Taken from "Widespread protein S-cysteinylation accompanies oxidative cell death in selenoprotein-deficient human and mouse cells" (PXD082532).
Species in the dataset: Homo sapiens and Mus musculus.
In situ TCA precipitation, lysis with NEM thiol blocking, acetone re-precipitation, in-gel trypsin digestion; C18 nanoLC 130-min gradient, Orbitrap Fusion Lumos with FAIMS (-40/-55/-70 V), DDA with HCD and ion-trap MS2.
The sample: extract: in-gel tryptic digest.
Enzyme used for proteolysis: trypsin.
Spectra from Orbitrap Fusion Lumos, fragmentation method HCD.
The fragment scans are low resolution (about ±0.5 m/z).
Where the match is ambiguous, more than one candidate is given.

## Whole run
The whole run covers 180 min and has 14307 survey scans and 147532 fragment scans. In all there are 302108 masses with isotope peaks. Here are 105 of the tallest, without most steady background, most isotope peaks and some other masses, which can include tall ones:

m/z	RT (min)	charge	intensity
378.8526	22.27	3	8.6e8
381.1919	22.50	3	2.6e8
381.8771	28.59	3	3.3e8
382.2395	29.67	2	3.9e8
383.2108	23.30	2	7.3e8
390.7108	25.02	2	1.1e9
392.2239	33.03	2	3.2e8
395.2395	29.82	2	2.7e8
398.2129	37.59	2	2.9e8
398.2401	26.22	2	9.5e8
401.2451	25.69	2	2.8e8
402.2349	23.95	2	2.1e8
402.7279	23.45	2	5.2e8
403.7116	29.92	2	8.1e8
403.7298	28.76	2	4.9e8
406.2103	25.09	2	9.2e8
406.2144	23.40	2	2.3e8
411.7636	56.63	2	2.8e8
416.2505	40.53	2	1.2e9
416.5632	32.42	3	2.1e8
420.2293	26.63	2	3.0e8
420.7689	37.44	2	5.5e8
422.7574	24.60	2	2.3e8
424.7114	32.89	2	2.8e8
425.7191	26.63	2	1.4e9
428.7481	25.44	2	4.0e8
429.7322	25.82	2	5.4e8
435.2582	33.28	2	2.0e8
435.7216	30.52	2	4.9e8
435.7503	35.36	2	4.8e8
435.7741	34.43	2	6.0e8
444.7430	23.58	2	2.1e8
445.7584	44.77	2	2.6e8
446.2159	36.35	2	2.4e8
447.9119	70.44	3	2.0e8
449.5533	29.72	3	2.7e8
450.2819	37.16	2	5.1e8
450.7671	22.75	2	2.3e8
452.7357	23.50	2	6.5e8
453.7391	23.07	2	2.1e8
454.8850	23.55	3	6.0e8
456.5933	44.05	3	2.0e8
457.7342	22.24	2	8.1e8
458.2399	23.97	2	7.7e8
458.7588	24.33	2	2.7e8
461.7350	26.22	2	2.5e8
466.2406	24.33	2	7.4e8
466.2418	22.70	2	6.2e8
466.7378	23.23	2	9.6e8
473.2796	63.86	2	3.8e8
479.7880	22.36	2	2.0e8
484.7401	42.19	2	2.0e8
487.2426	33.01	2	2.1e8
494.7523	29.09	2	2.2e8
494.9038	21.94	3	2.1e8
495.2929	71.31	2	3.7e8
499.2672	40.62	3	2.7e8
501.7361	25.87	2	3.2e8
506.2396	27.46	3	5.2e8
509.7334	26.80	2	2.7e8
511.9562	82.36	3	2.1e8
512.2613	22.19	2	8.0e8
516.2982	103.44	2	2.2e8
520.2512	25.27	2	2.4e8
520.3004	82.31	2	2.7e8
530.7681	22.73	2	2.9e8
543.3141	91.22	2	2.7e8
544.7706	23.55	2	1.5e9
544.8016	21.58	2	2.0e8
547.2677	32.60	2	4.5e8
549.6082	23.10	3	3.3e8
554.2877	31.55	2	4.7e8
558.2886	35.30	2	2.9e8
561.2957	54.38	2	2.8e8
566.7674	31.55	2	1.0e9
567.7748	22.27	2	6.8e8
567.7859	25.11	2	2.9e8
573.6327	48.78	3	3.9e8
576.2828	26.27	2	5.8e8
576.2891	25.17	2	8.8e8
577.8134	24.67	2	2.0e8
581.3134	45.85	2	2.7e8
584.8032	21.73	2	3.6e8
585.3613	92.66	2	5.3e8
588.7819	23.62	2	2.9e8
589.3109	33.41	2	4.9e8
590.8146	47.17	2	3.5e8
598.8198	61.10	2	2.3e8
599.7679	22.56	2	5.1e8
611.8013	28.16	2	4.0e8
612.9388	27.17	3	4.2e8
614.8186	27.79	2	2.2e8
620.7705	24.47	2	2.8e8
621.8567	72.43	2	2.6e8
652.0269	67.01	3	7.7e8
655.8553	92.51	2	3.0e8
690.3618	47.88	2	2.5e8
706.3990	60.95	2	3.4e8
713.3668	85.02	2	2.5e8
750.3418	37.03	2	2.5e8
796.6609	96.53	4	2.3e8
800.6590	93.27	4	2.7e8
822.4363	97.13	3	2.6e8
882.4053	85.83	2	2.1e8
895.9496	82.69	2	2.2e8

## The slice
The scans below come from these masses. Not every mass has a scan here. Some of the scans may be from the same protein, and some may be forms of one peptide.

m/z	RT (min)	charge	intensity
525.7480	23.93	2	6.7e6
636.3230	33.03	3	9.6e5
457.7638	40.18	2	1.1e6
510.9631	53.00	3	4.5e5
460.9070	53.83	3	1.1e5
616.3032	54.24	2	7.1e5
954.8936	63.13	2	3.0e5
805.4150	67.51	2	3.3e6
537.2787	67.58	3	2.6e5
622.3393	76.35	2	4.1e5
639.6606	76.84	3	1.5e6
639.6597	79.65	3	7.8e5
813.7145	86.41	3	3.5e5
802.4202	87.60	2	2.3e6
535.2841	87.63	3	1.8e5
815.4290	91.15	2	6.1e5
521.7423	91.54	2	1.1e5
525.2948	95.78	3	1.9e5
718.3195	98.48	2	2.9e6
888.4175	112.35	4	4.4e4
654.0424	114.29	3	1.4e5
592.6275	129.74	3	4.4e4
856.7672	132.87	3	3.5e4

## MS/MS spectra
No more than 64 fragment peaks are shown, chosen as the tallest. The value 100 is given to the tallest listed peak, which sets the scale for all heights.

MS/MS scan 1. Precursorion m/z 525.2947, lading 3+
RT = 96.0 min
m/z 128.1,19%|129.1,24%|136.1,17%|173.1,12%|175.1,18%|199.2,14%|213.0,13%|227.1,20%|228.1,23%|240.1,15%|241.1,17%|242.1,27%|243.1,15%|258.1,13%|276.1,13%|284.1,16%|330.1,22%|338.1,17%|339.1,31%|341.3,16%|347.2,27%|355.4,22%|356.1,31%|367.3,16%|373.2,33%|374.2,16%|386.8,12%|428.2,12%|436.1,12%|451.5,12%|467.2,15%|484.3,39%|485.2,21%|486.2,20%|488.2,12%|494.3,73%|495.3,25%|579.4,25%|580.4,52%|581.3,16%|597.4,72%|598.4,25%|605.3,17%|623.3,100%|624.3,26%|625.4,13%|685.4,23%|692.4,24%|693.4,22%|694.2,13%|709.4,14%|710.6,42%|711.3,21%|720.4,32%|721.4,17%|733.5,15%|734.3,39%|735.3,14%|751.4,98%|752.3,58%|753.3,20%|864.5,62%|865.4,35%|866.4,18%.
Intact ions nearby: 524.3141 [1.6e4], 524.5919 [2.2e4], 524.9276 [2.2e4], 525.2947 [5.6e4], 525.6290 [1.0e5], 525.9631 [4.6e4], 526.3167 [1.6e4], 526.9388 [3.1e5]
Top candidate: QQVQILLQEFATR - 99%
What each peak is: y1 175.1; y2 276.1; y3 347.2; y4 494.3; y5 623.3; y6 751.4; y7 864.5; b4 484.3; b5 597.4; b6 710.6; y3-NH3 330.1; b3-NH3 339.1; b3 or b6²⁺ 356.1; b4-NH3 or b8-H2O²⁺ 467.2; y5-H2O or b10-H2O²⁺ 605.3; y4 M+1 495.3; b5 M+1 598.4; y5 M+1 624.3; y6 M+1 752.3; y7 M+1 865.4

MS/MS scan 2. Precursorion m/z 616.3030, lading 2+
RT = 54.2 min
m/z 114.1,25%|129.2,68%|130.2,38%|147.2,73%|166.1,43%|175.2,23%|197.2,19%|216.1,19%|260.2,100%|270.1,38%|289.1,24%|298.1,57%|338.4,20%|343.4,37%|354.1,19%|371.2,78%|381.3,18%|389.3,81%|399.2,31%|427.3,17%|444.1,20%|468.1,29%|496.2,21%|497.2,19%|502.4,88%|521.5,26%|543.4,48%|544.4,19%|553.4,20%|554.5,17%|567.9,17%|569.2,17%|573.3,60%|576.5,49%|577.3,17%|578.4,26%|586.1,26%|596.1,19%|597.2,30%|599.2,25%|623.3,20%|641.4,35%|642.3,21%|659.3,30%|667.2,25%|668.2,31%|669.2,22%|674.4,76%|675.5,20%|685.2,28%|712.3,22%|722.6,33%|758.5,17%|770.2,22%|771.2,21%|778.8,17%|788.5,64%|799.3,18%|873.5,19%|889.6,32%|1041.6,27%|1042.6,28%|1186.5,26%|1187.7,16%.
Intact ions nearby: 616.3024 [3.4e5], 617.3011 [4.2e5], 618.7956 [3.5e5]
Top candidate: C[Nethylmaleimide]NTNTAIELK - 99%
What each peak is: y1 147.2; y2 260.2; y3 389.3; y4 502.4; y5 573.3; y6 674.4; y7 788.5; y8 889.6; b3 444.1; b5 659.3; y1-H2O 129.2; b3-NH3 427.3; b6-H2O 712.3; y6 M+1 675.5

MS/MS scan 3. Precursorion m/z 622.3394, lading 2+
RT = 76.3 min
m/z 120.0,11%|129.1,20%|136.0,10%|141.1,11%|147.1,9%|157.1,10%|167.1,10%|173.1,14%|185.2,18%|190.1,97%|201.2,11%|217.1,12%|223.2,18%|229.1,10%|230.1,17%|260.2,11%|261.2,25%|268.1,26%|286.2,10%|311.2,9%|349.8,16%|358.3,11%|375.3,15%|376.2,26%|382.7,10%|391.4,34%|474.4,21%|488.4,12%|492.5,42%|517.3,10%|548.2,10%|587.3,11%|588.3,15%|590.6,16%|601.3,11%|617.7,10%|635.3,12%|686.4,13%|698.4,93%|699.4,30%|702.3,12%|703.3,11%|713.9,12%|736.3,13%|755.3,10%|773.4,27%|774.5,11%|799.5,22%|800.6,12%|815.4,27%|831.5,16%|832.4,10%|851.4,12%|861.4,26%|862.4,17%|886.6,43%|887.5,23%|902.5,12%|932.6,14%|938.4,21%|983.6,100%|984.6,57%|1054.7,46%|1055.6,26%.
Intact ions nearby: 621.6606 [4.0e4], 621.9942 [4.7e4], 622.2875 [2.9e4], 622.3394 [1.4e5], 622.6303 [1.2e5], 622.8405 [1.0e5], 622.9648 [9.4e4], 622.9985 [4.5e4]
Top candidate: [Acetyl]-M[Oxidation]APSTPLLTVR - 99%
What each peak is: y3 375.3; y4 488.4; y5 601.3; y6 698.4; y6²⁺ 349.8; y7 799.5; y8 886.6; y9 983.6; y9²⁺ 492.5; y10 1054.7; b1 190.1; b2 261.2; y1-H2O 157.1; y7-H2O²⁺ 391.4; b8-H2O 851.4; b3 or y3-NH3 358.3; y6 M+1 699.4; y7 M+1 800.6; y8 M+1 887.5; y9 M+1 984.6; y10 M+1 1055.6

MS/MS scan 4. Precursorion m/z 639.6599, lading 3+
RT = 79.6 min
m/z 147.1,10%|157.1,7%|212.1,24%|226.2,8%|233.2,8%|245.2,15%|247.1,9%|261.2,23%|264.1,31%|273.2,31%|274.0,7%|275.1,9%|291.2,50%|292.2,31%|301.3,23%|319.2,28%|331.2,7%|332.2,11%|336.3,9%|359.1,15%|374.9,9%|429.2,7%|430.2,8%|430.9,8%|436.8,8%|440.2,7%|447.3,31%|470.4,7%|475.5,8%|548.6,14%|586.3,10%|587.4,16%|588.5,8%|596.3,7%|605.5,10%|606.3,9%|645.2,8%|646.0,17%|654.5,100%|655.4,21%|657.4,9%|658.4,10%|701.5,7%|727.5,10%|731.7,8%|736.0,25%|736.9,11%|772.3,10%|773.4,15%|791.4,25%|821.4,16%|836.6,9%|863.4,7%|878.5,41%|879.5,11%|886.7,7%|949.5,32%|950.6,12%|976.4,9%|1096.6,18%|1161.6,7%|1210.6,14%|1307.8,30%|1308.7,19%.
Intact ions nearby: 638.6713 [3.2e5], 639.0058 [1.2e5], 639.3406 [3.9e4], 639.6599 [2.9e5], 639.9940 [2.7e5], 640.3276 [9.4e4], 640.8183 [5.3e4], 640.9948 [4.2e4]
Top candidate: [Acetyl]-LYQYPNFAGPHAALANK - 75%
What each peak is: y1 147.1; y2 261.2; y3 332.2; y6 587.4; y9 878.5; y9²⁺ 440.2; y10 949.5; y10²⁺ 475.5; y12 1210.6; y13 1307.8; y13²⁺ 654.5; y13³⁺ 436.8; y14²⁺ 736.0; b2 319.2; b3 447.3; b12²⁺ 701.5; b3-H2O 429.2; b3-NH3 430.2; a2 291.2; b9²⁺ or y11²⁺ 548.6; b6 or y8 821.4; y11 or b9 1096.6; y6 M+1 588.5; y9 M+1 879.5; y10 M+1 950.6; y13 M+1 1308.7

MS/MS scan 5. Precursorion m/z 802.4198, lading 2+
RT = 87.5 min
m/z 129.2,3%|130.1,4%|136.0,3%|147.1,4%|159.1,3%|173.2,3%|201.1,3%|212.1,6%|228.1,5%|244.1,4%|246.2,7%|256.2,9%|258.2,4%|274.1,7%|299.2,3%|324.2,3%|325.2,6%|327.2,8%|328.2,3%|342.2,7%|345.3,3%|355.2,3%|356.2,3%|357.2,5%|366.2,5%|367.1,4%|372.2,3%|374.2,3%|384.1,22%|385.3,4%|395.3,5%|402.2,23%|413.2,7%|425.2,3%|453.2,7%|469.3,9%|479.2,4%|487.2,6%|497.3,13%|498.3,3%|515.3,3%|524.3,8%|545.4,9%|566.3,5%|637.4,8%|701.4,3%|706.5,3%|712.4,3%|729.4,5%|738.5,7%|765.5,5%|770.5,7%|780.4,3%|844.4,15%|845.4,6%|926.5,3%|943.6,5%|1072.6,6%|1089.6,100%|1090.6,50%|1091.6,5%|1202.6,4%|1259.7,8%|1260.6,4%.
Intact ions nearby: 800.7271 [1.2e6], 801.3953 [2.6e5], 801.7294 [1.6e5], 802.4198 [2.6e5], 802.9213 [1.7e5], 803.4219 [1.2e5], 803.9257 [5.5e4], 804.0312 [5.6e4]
Top candidate: DGTAGIPNLQLYDVK - 99%
What each peak is: y1 147.1; y2 246.2; y4 524.3; y5 637.4; y6 765.5; y9 1089.6; y9²⁺ 545.4; y10 1202.6; y11 1259.7; b2 173.2; b3 274.1; b5 402.2; b6 515.3; y1-H2O 129.2; y1-NH3 130.1; y2-H2O 228.1; y9-NH3 1072.6; b3-H2O 256.2; b4-H2O 327.2; b5-H2O 384.1; b6-H2O 497.3; a5 374.2; a6 487.2; imm. Y 136.0; b5-H2O M+1 385.3; b6-H2O M+1 498.3; y9 M+1 1090.6; y11 M+1 1260.6

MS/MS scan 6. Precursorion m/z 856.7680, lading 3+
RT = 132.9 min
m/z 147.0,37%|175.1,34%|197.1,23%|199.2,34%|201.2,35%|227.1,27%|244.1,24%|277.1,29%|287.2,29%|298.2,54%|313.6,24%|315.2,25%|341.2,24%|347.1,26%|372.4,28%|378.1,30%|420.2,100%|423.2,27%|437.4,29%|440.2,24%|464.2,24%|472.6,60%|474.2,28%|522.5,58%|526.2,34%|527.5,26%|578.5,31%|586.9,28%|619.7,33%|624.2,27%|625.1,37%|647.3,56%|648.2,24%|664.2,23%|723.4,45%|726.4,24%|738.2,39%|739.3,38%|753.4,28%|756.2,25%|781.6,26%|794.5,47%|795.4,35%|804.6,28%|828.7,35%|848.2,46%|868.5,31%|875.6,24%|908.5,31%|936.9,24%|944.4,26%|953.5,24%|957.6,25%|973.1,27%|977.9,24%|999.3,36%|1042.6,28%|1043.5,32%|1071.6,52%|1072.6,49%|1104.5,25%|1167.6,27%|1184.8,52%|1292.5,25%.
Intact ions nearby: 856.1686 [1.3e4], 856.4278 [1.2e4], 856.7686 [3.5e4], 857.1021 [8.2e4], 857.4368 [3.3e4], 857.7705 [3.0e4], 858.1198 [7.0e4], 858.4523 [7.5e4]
Top candidate: [Acetyl]-FDDLNPEAVEVLLNYAYTAQLK - 75%
What each peak is: y1 147.0; y6 723.4; y7 794.5; y8 957.6; y9 1071.6; y10 1184.8; b3 420.2; b5 647.3; b7²⁺ 437.4; b8 944.4; b9 1043.5; b10²⁺ 586.9; y10-NH3 1167.6; b2-H2O 287.2; a2 277.1; b5 M+1 648.2

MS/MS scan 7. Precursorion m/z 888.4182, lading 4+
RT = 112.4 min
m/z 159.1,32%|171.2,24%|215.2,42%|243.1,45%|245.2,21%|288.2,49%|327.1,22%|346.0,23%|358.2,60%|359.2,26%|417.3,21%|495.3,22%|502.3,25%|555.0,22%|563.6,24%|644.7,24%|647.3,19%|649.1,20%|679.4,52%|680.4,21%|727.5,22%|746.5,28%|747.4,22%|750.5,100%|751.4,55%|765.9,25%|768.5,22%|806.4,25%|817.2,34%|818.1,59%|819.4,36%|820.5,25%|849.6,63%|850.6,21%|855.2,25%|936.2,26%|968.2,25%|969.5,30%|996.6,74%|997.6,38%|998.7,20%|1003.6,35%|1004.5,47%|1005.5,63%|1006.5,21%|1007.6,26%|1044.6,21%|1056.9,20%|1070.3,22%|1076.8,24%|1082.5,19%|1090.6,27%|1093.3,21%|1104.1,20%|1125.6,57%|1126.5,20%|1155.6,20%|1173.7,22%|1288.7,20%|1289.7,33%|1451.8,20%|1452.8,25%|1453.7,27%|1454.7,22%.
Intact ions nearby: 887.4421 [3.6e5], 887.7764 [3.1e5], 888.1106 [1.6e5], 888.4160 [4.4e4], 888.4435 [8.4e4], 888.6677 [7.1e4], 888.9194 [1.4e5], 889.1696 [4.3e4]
Top candidate: LEM[Oxidation]SAVADIFDRDGDGYIDYYEFVAALHPNK - 99%
What each peak is: y3 358.2; y4 495.3; y6 679.4; y7 750.5; y8 849.6; y9 996.6; y10 1125.6; y10²⁺ 563.6; y11 1288.7; y12 1451.8; y25²⁺ 1452.8; b2 243.1; b6 647.3; b8²⁺ 417.3; b16²⁺ 855.2; b17²⁺ 936.2; a2 215.2; y6 M+1 680.4; y7 M+1 751.4; y8 M+1 850.6; y9 M+1 997.6; y10 M+1 1126.5

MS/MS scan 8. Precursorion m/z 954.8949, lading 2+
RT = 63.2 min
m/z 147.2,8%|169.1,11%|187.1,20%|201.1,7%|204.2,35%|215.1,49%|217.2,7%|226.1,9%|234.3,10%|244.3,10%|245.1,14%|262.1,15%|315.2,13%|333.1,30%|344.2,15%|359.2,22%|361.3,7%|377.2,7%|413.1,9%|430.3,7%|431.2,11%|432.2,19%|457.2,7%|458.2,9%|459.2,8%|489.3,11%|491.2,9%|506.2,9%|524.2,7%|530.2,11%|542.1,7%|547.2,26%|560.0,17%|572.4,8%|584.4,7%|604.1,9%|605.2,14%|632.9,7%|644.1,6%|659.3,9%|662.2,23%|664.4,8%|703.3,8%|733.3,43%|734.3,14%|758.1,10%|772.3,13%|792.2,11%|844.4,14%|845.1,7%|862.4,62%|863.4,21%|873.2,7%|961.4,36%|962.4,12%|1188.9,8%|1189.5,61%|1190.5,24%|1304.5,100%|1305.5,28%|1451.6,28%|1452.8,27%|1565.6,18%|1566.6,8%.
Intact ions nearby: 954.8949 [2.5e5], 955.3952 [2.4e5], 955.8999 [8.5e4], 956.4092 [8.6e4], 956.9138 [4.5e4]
Top candidate: VDENFDC[Nethylmaleimide]VEADDVEGK - 99%
What each peak is: y1 147.2; y2 204.2; y3 333.1; y4 432.2; y5 547.2; y6 662.2; y7 733.3; y8 862.4; y9 961.4; y10 1189.5; y11 1304.5; y12 1451.6; y13 1565.6; b2 215.1; b3 344.2; b4 458.2; b5 605.2; y3-H2O 315.2; y5-NH3 530.2; y8-H2O 844.4; b6-NH3 703.3; a4 430.3; a2 or y2-NH3 187.1; y7 M+1 734.3; y8 M+1 863.4; y9 M+1 962.4; y10 M+1 1190.5; y11 M+1 1305.5; y12 M+1 1452.8; y13 M+1 1566.6

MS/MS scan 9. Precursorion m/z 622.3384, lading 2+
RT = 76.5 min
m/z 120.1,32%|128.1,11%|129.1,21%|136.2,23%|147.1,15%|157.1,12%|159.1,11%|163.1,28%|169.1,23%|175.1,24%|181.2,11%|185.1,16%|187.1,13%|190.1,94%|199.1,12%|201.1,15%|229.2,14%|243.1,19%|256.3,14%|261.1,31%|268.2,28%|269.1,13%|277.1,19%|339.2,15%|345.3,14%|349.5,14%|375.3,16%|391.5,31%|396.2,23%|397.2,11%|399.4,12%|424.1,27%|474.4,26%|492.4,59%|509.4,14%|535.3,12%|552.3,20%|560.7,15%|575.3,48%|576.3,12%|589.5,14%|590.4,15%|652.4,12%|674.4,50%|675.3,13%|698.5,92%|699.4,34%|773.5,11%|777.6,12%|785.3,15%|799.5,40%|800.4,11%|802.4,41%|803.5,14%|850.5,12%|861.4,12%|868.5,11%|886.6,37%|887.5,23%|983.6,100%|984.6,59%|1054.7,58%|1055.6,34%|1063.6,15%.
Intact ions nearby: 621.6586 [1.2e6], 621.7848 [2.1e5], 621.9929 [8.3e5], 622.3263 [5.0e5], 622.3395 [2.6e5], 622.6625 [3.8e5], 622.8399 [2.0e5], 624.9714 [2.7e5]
Same precursor as scan 3 and at about the same time. The peaks in common include that scan's b2, y3, y6, y7, y8, y9, y9²⁺ and y10.
Top candidate: [Acetyl]-M[Oxidation]APSTPLLTVR - 99%
What each peak is: y1 175.1; y3 375.3; y6 698.5; y7 799.5; y8 886.6; y9 983.6; y9²⁺ 492.4; y10 1054.7; b1 190.1; b2 261.1; y1-H2O 157.1; y2-H2O 256.3; b2-H2O 243.1; y6 M+1 699.4; y7 M+1 800.4; y8 M+1 887.5; y9 M+1 984.6; y10 M+1 1055.6

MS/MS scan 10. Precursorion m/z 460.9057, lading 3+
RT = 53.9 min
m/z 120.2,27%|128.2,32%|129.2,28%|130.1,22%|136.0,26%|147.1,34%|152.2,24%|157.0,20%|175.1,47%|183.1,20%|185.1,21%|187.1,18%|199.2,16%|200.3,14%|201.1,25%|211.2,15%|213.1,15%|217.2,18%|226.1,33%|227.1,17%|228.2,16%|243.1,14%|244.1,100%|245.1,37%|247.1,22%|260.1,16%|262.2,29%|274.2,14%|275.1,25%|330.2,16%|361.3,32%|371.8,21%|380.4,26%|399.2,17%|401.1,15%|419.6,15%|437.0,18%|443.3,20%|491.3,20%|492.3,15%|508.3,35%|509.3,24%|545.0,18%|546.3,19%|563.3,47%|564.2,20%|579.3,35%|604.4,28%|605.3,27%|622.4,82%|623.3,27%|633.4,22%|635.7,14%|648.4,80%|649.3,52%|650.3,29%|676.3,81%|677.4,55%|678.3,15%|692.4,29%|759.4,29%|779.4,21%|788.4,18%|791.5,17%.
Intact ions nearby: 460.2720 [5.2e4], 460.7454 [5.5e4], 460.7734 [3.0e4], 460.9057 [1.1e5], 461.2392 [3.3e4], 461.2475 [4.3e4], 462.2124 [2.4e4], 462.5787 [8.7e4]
Top candidate: [Acetyl]-HLDTLHNFVSR - 85%
What each peak is: y1 175.1; y2 262.2; y3 361.3; y4 508.3; y7²⁺ 437.0; y9²⁺ 545.0; b2²⁺ 147.1; b2-H2O 275.1; a1 152.2; y6²⁺ or b6²⁺ 380.4; b4-H2O or y4-NH3 491.3; y5 or b5 622.4; y6 or b6 759.4; imm. F 120.2

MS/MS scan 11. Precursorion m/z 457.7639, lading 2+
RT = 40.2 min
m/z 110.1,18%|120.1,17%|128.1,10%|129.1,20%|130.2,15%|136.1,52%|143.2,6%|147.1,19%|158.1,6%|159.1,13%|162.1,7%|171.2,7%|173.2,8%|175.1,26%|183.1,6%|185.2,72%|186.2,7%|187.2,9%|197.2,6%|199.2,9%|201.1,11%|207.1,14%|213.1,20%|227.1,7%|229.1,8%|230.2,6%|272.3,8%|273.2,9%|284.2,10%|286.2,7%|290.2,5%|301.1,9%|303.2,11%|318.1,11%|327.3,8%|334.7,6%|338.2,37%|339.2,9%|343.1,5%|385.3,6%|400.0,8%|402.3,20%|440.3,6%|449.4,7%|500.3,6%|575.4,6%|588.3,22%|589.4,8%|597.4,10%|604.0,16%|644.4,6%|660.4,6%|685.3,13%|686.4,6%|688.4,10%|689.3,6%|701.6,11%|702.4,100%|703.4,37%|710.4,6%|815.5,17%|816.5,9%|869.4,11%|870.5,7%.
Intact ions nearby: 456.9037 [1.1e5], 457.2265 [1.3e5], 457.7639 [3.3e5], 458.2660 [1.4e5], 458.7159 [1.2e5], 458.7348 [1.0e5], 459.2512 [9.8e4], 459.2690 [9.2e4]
Top candidate: VINWVQR - 99%
What each peak is: y1 175.1; y2 303.2; y3 402.3; y4 588.3; y5 702.4; y6 815.5; b2 213.1; b3 327.3; y1-NH3 158.1; y3-NH3 385.3; y5-NH3 685.3; a2 185.2; imm. W 159.1; y4 M+1 589.4; y5-NH3 M+1 686.4; y5 M+1 703.4; y6 M+1 816.5

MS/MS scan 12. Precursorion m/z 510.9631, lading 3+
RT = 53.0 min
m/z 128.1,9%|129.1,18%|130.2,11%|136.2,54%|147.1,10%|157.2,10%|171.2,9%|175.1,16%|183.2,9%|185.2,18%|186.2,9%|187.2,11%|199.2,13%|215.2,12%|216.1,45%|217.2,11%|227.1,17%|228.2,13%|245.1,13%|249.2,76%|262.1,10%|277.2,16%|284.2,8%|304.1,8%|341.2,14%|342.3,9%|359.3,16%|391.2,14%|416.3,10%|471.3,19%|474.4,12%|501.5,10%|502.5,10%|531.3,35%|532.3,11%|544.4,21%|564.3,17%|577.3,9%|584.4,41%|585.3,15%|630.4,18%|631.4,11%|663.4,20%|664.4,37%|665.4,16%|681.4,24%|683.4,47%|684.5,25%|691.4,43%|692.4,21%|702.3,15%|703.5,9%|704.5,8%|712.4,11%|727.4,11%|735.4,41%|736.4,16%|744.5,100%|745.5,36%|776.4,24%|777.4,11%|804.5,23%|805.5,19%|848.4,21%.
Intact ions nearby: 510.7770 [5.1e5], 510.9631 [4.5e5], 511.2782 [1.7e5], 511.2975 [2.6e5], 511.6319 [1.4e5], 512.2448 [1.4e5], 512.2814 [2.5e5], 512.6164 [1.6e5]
Top candidate: KATAVLVIASTDVDK - 99%
What each peak is: y1 147.1; y2 262.1; y5 577.3; y6 664.4; y7 735.4; y8 848.4; y9²⁺ 474.4; b5 471.3; b6 584.4; b7 683.4; y1-H2O 129.1; y2-NH3 245.1; b2-NH3 183.2; b3-NH3 284.2; b6 M+1 585.3; y6 M+1 665.4; b7 M+1 684.5; y7 M+1 736.4

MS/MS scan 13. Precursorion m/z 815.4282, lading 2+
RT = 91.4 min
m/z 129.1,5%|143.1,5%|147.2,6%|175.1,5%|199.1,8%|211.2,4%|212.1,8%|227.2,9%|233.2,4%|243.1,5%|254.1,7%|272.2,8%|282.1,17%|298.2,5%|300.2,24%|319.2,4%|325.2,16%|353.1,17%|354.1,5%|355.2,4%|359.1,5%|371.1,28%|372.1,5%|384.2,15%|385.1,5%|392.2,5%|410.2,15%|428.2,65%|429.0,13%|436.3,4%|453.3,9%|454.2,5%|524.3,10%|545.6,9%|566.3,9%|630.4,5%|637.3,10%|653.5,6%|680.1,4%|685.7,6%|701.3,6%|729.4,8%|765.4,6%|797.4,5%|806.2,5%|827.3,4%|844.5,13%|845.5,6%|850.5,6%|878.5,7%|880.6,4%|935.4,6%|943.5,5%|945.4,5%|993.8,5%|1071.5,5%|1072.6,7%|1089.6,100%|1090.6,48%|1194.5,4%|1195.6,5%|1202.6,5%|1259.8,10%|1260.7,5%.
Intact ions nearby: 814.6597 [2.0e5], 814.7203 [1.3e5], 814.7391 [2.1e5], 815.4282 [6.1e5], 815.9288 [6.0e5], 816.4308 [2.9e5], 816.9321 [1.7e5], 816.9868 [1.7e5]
Against scan 5, the neutral mass is about 26.02 Da heavier. The peaks in common include scan 5's y1, y4, y5, y6, y9, y9²⁺, y10 and y11. Moved by the same mass: scan 5's b2 to 199.1, b3 to 300.2, b5 to 428.2.
Top candidate: [Delta:H(2)C(2)]-DGTAGIPNLQLYDVK - 80%
What each peak is: y1 147.2; y4 524.3; y5 637.3; y6 765.4; y7 878.5; y9 1089.6; y9²⁺ 545.6; y10 1202.6; y11 1259.8; y11²⁺ 630.4; b2 199.1; b3 300.2; b4 371.1; b5 428.2; y1-H2O 129.1; y9-NH3 1072.6; b3-H2O 282.1; b4-H2O 353.1; b5-H2O 410.2; a3 272.2; b4 M+1 372.1; b5 M+1 429.0; y9 M+1 1090.6; y11 M+1 1260.7

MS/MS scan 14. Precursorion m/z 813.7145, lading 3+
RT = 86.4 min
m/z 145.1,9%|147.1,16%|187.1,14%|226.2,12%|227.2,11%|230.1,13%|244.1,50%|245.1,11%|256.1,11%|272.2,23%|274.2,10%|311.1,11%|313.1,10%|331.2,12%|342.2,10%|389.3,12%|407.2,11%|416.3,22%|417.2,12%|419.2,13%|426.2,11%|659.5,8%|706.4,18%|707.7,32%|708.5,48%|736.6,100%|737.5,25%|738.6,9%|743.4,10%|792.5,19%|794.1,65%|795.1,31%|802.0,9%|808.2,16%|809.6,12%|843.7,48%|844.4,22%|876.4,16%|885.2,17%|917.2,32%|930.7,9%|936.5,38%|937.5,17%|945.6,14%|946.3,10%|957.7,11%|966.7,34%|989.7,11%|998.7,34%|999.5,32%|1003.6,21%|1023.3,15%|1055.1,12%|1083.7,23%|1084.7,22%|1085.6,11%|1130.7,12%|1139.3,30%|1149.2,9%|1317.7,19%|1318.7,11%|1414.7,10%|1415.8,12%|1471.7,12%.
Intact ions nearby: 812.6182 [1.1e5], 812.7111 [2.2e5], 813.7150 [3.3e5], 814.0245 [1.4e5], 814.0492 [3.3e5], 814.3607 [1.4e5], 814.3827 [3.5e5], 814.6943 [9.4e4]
Top candidate: GSEGLYM[Oxidation]VN[Deamidated]GPPHFTESTVFPR - 90%
What each peak is: y2 272.2; y3 419.2; y6 706.4; y8 936.5; y11 1317.7; y11²⁺ 659.5; y12 1414.7; y12²⁺ 707.7; y13 1471.7; y13²⁺ 736.6; y14²⁺ 794.1; y15²⁺ 843.7; y16²⁺ 917.2; y17²⁺ 998.7; y18²⁺ 1055.1; y19²⁺ 1083.7; b2 145.1; b3 274.2; b4 331.2; b3-H2O 256.1; b4-H2O 313.1; b5-H2O 426.2; b14-H2O²⁺ 743.4; a5 416.3; y8 M+1 937.5; y11 M+1 1318.7

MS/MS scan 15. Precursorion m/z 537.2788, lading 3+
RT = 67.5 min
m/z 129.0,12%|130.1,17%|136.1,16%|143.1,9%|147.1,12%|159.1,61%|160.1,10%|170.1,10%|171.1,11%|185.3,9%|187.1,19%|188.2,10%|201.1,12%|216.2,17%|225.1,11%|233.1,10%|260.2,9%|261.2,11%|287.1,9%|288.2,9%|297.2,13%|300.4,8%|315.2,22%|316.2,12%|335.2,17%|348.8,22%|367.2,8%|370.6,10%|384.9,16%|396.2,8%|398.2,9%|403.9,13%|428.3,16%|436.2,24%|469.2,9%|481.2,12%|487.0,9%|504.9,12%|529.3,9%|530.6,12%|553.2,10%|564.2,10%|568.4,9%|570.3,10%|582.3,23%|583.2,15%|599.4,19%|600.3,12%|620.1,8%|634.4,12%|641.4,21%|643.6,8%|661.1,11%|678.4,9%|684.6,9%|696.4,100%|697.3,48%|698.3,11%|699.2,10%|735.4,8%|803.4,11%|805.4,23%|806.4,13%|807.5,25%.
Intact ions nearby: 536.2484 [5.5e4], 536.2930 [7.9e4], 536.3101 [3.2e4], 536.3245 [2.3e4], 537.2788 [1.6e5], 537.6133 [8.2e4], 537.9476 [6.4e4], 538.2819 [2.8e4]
Top candidate: NTVLATWQPYTTSK - 99%
What each peak is: y1 147.1; y3 335.2; y4 436.2; y5 599.4; y6 696.4; b2 216.2; b3 315.2; b4 428.3; y1-NH3 130.1; y6-H2O 678.4; b3-H2O 297.2; y5-NH3 or b6-H2O 582.3; imm. Y 136.1; imm. W 159.1; y6 M+1 697.3

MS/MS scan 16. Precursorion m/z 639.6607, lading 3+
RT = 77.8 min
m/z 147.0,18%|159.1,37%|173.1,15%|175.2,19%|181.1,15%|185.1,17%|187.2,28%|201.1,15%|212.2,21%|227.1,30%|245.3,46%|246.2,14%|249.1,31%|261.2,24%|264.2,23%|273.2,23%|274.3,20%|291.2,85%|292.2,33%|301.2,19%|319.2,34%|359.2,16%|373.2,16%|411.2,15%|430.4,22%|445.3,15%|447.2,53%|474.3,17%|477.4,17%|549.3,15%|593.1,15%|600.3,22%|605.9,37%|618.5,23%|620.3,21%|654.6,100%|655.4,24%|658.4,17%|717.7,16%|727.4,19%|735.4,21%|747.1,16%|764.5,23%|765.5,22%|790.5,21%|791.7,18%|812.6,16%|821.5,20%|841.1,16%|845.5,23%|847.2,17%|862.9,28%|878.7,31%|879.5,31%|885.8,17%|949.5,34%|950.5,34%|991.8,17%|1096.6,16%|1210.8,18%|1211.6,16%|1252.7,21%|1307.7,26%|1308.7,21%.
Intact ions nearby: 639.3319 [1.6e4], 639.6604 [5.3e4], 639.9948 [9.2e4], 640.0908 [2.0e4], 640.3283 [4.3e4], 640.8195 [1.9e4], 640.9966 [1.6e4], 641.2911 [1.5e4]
Top candidate: [Acetyl]-LYQYPNFAGPHAALANK - 85%
What each peak is: y1 147.0; y2 261.2; y4 445.3; y8 821.5; y9 878.7; y10 949.5; y12 1210.8; y12²⁺ 605.9; y13 1307.7; y13²⁺ 654.6; b2 319.2; b3 447.2; b2-H2O 301.2; a2 291.2; y8²⁺ or b6²⁺ 411.2; y11 or b9 1096.6; y12 M+1 1211.6; y13 M+1 1308.7

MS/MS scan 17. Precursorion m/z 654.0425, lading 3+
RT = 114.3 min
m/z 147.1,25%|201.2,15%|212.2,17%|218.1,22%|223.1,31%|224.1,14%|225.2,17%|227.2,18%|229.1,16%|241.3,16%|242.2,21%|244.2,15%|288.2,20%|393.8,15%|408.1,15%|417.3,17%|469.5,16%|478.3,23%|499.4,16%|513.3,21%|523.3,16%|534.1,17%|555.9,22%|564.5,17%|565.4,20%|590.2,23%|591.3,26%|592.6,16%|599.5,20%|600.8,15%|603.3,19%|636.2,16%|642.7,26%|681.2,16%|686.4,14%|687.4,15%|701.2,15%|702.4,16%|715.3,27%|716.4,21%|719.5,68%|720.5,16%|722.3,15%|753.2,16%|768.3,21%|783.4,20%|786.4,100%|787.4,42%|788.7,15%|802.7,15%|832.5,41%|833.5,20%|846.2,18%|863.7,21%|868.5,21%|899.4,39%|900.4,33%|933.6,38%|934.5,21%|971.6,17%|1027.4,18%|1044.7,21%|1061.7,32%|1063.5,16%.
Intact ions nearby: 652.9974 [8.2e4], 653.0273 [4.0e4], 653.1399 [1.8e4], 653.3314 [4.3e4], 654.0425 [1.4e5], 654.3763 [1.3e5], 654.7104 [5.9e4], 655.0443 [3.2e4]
Top candidate: KEQLSEALQTIQLFLAK - 99%
What each peak is: y1 147.1; y2 218.1; y4 478.3; y5 591.3; y6 719.5; y7 832.5; y8 933.6; y9 1061.7; b6 715.3; b7 786.4; b7²⁺ 393.8; b8 899.4; b10-H2O²⁺ 555.9; y6 M+1 720.5; b7 M+1 787.4; y7 M+1 833.5; y8 M+1 934.5

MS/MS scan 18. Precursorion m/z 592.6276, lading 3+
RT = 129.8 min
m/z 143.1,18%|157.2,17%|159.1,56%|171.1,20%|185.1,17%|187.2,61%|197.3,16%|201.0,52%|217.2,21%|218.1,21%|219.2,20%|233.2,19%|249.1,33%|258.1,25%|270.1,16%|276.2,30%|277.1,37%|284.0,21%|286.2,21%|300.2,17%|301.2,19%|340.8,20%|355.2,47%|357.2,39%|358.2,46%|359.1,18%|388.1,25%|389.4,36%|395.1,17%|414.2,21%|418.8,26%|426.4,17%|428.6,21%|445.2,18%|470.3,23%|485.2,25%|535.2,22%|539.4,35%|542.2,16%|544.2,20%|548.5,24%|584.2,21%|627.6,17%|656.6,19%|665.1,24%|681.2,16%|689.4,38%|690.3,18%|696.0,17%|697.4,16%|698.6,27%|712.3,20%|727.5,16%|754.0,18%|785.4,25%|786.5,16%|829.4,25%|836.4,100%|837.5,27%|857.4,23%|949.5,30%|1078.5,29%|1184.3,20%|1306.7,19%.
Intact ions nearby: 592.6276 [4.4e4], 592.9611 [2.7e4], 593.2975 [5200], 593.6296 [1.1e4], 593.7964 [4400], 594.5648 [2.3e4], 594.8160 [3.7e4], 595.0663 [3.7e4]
Top candidate: DAVALC[Nethylmaleimide]ELFNWLEK - 99%
What each peak is: y2 276.2; y3 389.4; y5 689.4; y6 836.4; y6²⁺ 418.8; y7 949.5; y8 1078.5; y9 1306.7; b2 187.2; b3 286.2; b4 357.2; b5 470.3; b7²⁺ 414.2; b9²⁺ 544.2; a3 or y2-H2O 258.1; imm. W 159.1; y5 M+1 690.3; y6 M+1 837.5

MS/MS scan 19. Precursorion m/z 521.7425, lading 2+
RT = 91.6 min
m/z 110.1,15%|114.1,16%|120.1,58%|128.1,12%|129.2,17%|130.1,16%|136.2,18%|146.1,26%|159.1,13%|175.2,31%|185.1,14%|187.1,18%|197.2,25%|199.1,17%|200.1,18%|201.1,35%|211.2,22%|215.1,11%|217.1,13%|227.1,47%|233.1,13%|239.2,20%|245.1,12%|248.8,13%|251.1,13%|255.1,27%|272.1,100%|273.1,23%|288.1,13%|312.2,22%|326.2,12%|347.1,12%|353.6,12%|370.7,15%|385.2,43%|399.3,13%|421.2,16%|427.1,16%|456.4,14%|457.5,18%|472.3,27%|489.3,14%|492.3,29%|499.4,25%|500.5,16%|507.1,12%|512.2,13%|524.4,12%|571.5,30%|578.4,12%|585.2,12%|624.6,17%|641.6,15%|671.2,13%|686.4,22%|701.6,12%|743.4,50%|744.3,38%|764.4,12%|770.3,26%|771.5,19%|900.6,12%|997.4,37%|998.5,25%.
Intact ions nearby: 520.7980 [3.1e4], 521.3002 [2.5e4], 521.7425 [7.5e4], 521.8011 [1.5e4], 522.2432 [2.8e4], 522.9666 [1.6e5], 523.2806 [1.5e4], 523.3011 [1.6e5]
Top candidate: C[Nethylmaleimide]AGDWLPR - 99%
What each peak is: y1 175.2; y3 385.2; y4 571.5; y5 686.4; y6 743.4; b4 472.3; a1 201.1; y2 or a2 272.1; imm. W 159.1

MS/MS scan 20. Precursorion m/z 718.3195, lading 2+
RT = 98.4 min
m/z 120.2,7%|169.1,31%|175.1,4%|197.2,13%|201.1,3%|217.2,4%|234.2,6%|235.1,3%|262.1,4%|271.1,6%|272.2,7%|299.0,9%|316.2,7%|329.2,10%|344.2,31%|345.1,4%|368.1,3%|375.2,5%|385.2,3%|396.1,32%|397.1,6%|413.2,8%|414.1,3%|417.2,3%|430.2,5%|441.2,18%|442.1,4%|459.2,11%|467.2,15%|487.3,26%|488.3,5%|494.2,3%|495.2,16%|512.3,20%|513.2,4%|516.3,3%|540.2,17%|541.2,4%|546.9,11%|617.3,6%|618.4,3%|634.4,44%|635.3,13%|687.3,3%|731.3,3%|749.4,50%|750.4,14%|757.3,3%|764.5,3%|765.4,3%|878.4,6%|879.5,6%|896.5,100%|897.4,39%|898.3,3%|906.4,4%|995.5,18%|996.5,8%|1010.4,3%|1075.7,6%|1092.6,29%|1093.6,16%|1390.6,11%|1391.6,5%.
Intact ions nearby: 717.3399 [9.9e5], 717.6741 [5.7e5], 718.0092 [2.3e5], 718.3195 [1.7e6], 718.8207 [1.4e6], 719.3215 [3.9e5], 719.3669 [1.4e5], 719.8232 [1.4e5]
Top candidate: C[Nethylmaleimide]DPVFDFGTGPR - 99%
What each peak is: y1 175.1; y2 272.2; y3 329.2; y4 430.2; y5 487.3; y6 634.4; y7 749.4; y7²⁺ 375.2; y8 896.5; y9 995.5; y10 1092.6; y10²⁺ 546.9; b2 344.2; b3 441.2; b4 540.2; b5 687.3; y6-NH3 617.3; y7-H2O 731.3; y8-H2O 878.4; a1 201.1; a2 316.2; a4 512.3; imm. F 120.2; b3 M+1 442.1; y5 M+1 488.3; b4 M+1 541.2; y6 M+1 635.3; y7 M+1 750.4; y8 M+1 897.4; y9 M+1 996.5; y10 M+1 1093.6

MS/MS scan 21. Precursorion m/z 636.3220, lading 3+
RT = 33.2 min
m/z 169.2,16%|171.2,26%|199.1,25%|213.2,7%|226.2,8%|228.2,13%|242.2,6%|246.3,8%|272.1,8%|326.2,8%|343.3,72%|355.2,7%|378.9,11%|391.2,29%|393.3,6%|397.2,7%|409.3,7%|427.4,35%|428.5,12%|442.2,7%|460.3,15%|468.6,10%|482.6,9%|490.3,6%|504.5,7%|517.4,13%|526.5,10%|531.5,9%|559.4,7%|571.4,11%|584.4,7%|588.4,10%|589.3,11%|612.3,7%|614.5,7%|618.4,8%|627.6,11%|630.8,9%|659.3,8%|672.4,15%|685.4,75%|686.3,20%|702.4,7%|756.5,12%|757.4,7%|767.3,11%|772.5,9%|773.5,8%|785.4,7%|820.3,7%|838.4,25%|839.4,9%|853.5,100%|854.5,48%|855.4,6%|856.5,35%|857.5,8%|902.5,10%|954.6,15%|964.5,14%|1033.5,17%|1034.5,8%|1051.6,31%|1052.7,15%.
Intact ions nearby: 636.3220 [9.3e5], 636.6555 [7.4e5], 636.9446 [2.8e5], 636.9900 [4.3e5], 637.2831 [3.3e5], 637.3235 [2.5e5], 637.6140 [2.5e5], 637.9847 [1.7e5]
Top candidate: [Acetyl]-SDKSPDLAPTPAPQSTPR - 55%
What each peak is: y2 272.1; y5 588.4; y6 685.4; y6²⁺ 343.3; y7 756.5; y7²⁺ 378.9; y8 853.5; y8²⁺ 427.4; y9 954.6; y10 1051.6; y10²⁺ 526.5; y12²⁺ 618.4; b6 672.4; b7 785.4; b7²⁺ 393.3; b8 856.5; y10-H2O²⁺ 517.4; b8-H2O 838.4; y4 or b4 460.3; y6 M+1 686.3; y8 M+1 854.5; b8 M+1 857.5; y10 M+1 1052.7

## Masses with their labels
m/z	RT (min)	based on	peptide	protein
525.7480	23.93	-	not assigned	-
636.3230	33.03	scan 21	[Acetyl]-SDKSPDLAPTPAPQSTPR (uncertain)	EIF2A, if the peptide is right
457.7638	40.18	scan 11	VINWVQR	IVNS1ABP
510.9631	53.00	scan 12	KATAVLVIASTDVDK	EIF2A
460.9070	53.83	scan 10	[Acetyl]-HLDTLHNFVSR	DST
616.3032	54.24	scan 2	C[Nethylmaleimide]NTNTAIELK	HAT1
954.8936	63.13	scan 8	VDENFDC[Nethylmaleimide]VEADDVEGK	HAT1
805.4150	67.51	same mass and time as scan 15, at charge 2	NTVLATWQPYTTSK	EIF2A
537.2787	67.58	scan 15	NTVLATWQPYTTSK	EIF2A
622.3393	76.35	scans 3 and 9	[Acetyl]-M[Oxidation]APSTPLLTVR	EIF2A
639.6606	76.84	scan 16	[Acetyl]-LYQYPNFAGPHAALANK	EIF2A
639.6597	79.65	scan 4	[Acetyl]-LYQYPNFAGPHAALANK (uncertain)	EIF2A, if the peptide is right
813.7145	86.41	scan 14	GSEGLYM[Oxidation]VN[Deamidated]GPPHFTESTVFPR	EIF2A
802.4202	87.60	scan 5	DGTAGIPNLQLYDVK	EIF2A
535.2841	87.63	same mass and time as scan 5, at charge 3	DGTAGIPNLQLYDVK	EIF2A
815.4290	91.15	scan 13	[Delta:H(2)C(2)]-DGTAGIPNLQLYDVK (uncertain)	EIF2A, if the peptide is right
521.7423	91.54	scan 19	C[Nethylmaleimide]AGDWLPR	ALG2
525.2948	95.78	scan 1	QQVQILLQEFATR	DST
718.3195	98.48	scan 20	C[Nethylmaleimide]DPVFDFGTGPR	EIF2A
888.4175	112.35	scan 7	LEM[Oxidation]SAVADIFDRDGDGYIDYYEFVAALHPNK	DST
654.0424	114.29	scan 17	KEQLSEALQTIQLFLAK	DST
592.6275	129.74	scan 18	DAVALC[Nethylmaleimide]ELFNWLEK	XPNPEP1
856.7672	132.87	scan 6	[Acetyl]-FDDLNPEAVEVLLNYAYTAQLK (uncertain)	IVNS1ABP, if the peptide is right

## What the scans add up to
- Scans 1, 7, 10 and 17: 4 peptides of Dystonin (DST, Q03001, Homo sapiens). These scans cover residues 697-707, 1485-1501, 4666-4678 and 7236-7266 of its 7570 residues.
- Scans 2 and 8: 2 peptides of Histone acetyltransferase type B catalytic subunit (HAT1, O14929, Homo sapiens). These scans cover residues 27-36 and 95-110 of its 419 residues.
- Scans 3, 5, 9, 12, 14, 15, 16 and 20: 7 peptides of Eukaryotic translation initiation factor 2A (EIF2A, Q9BY44, Homo sapiens). These scans cover residues 1-33, 87-115, 200-216, 231-245 and 306-317 of its 585 residues. Scans 4, 13 and 21 may belong here too.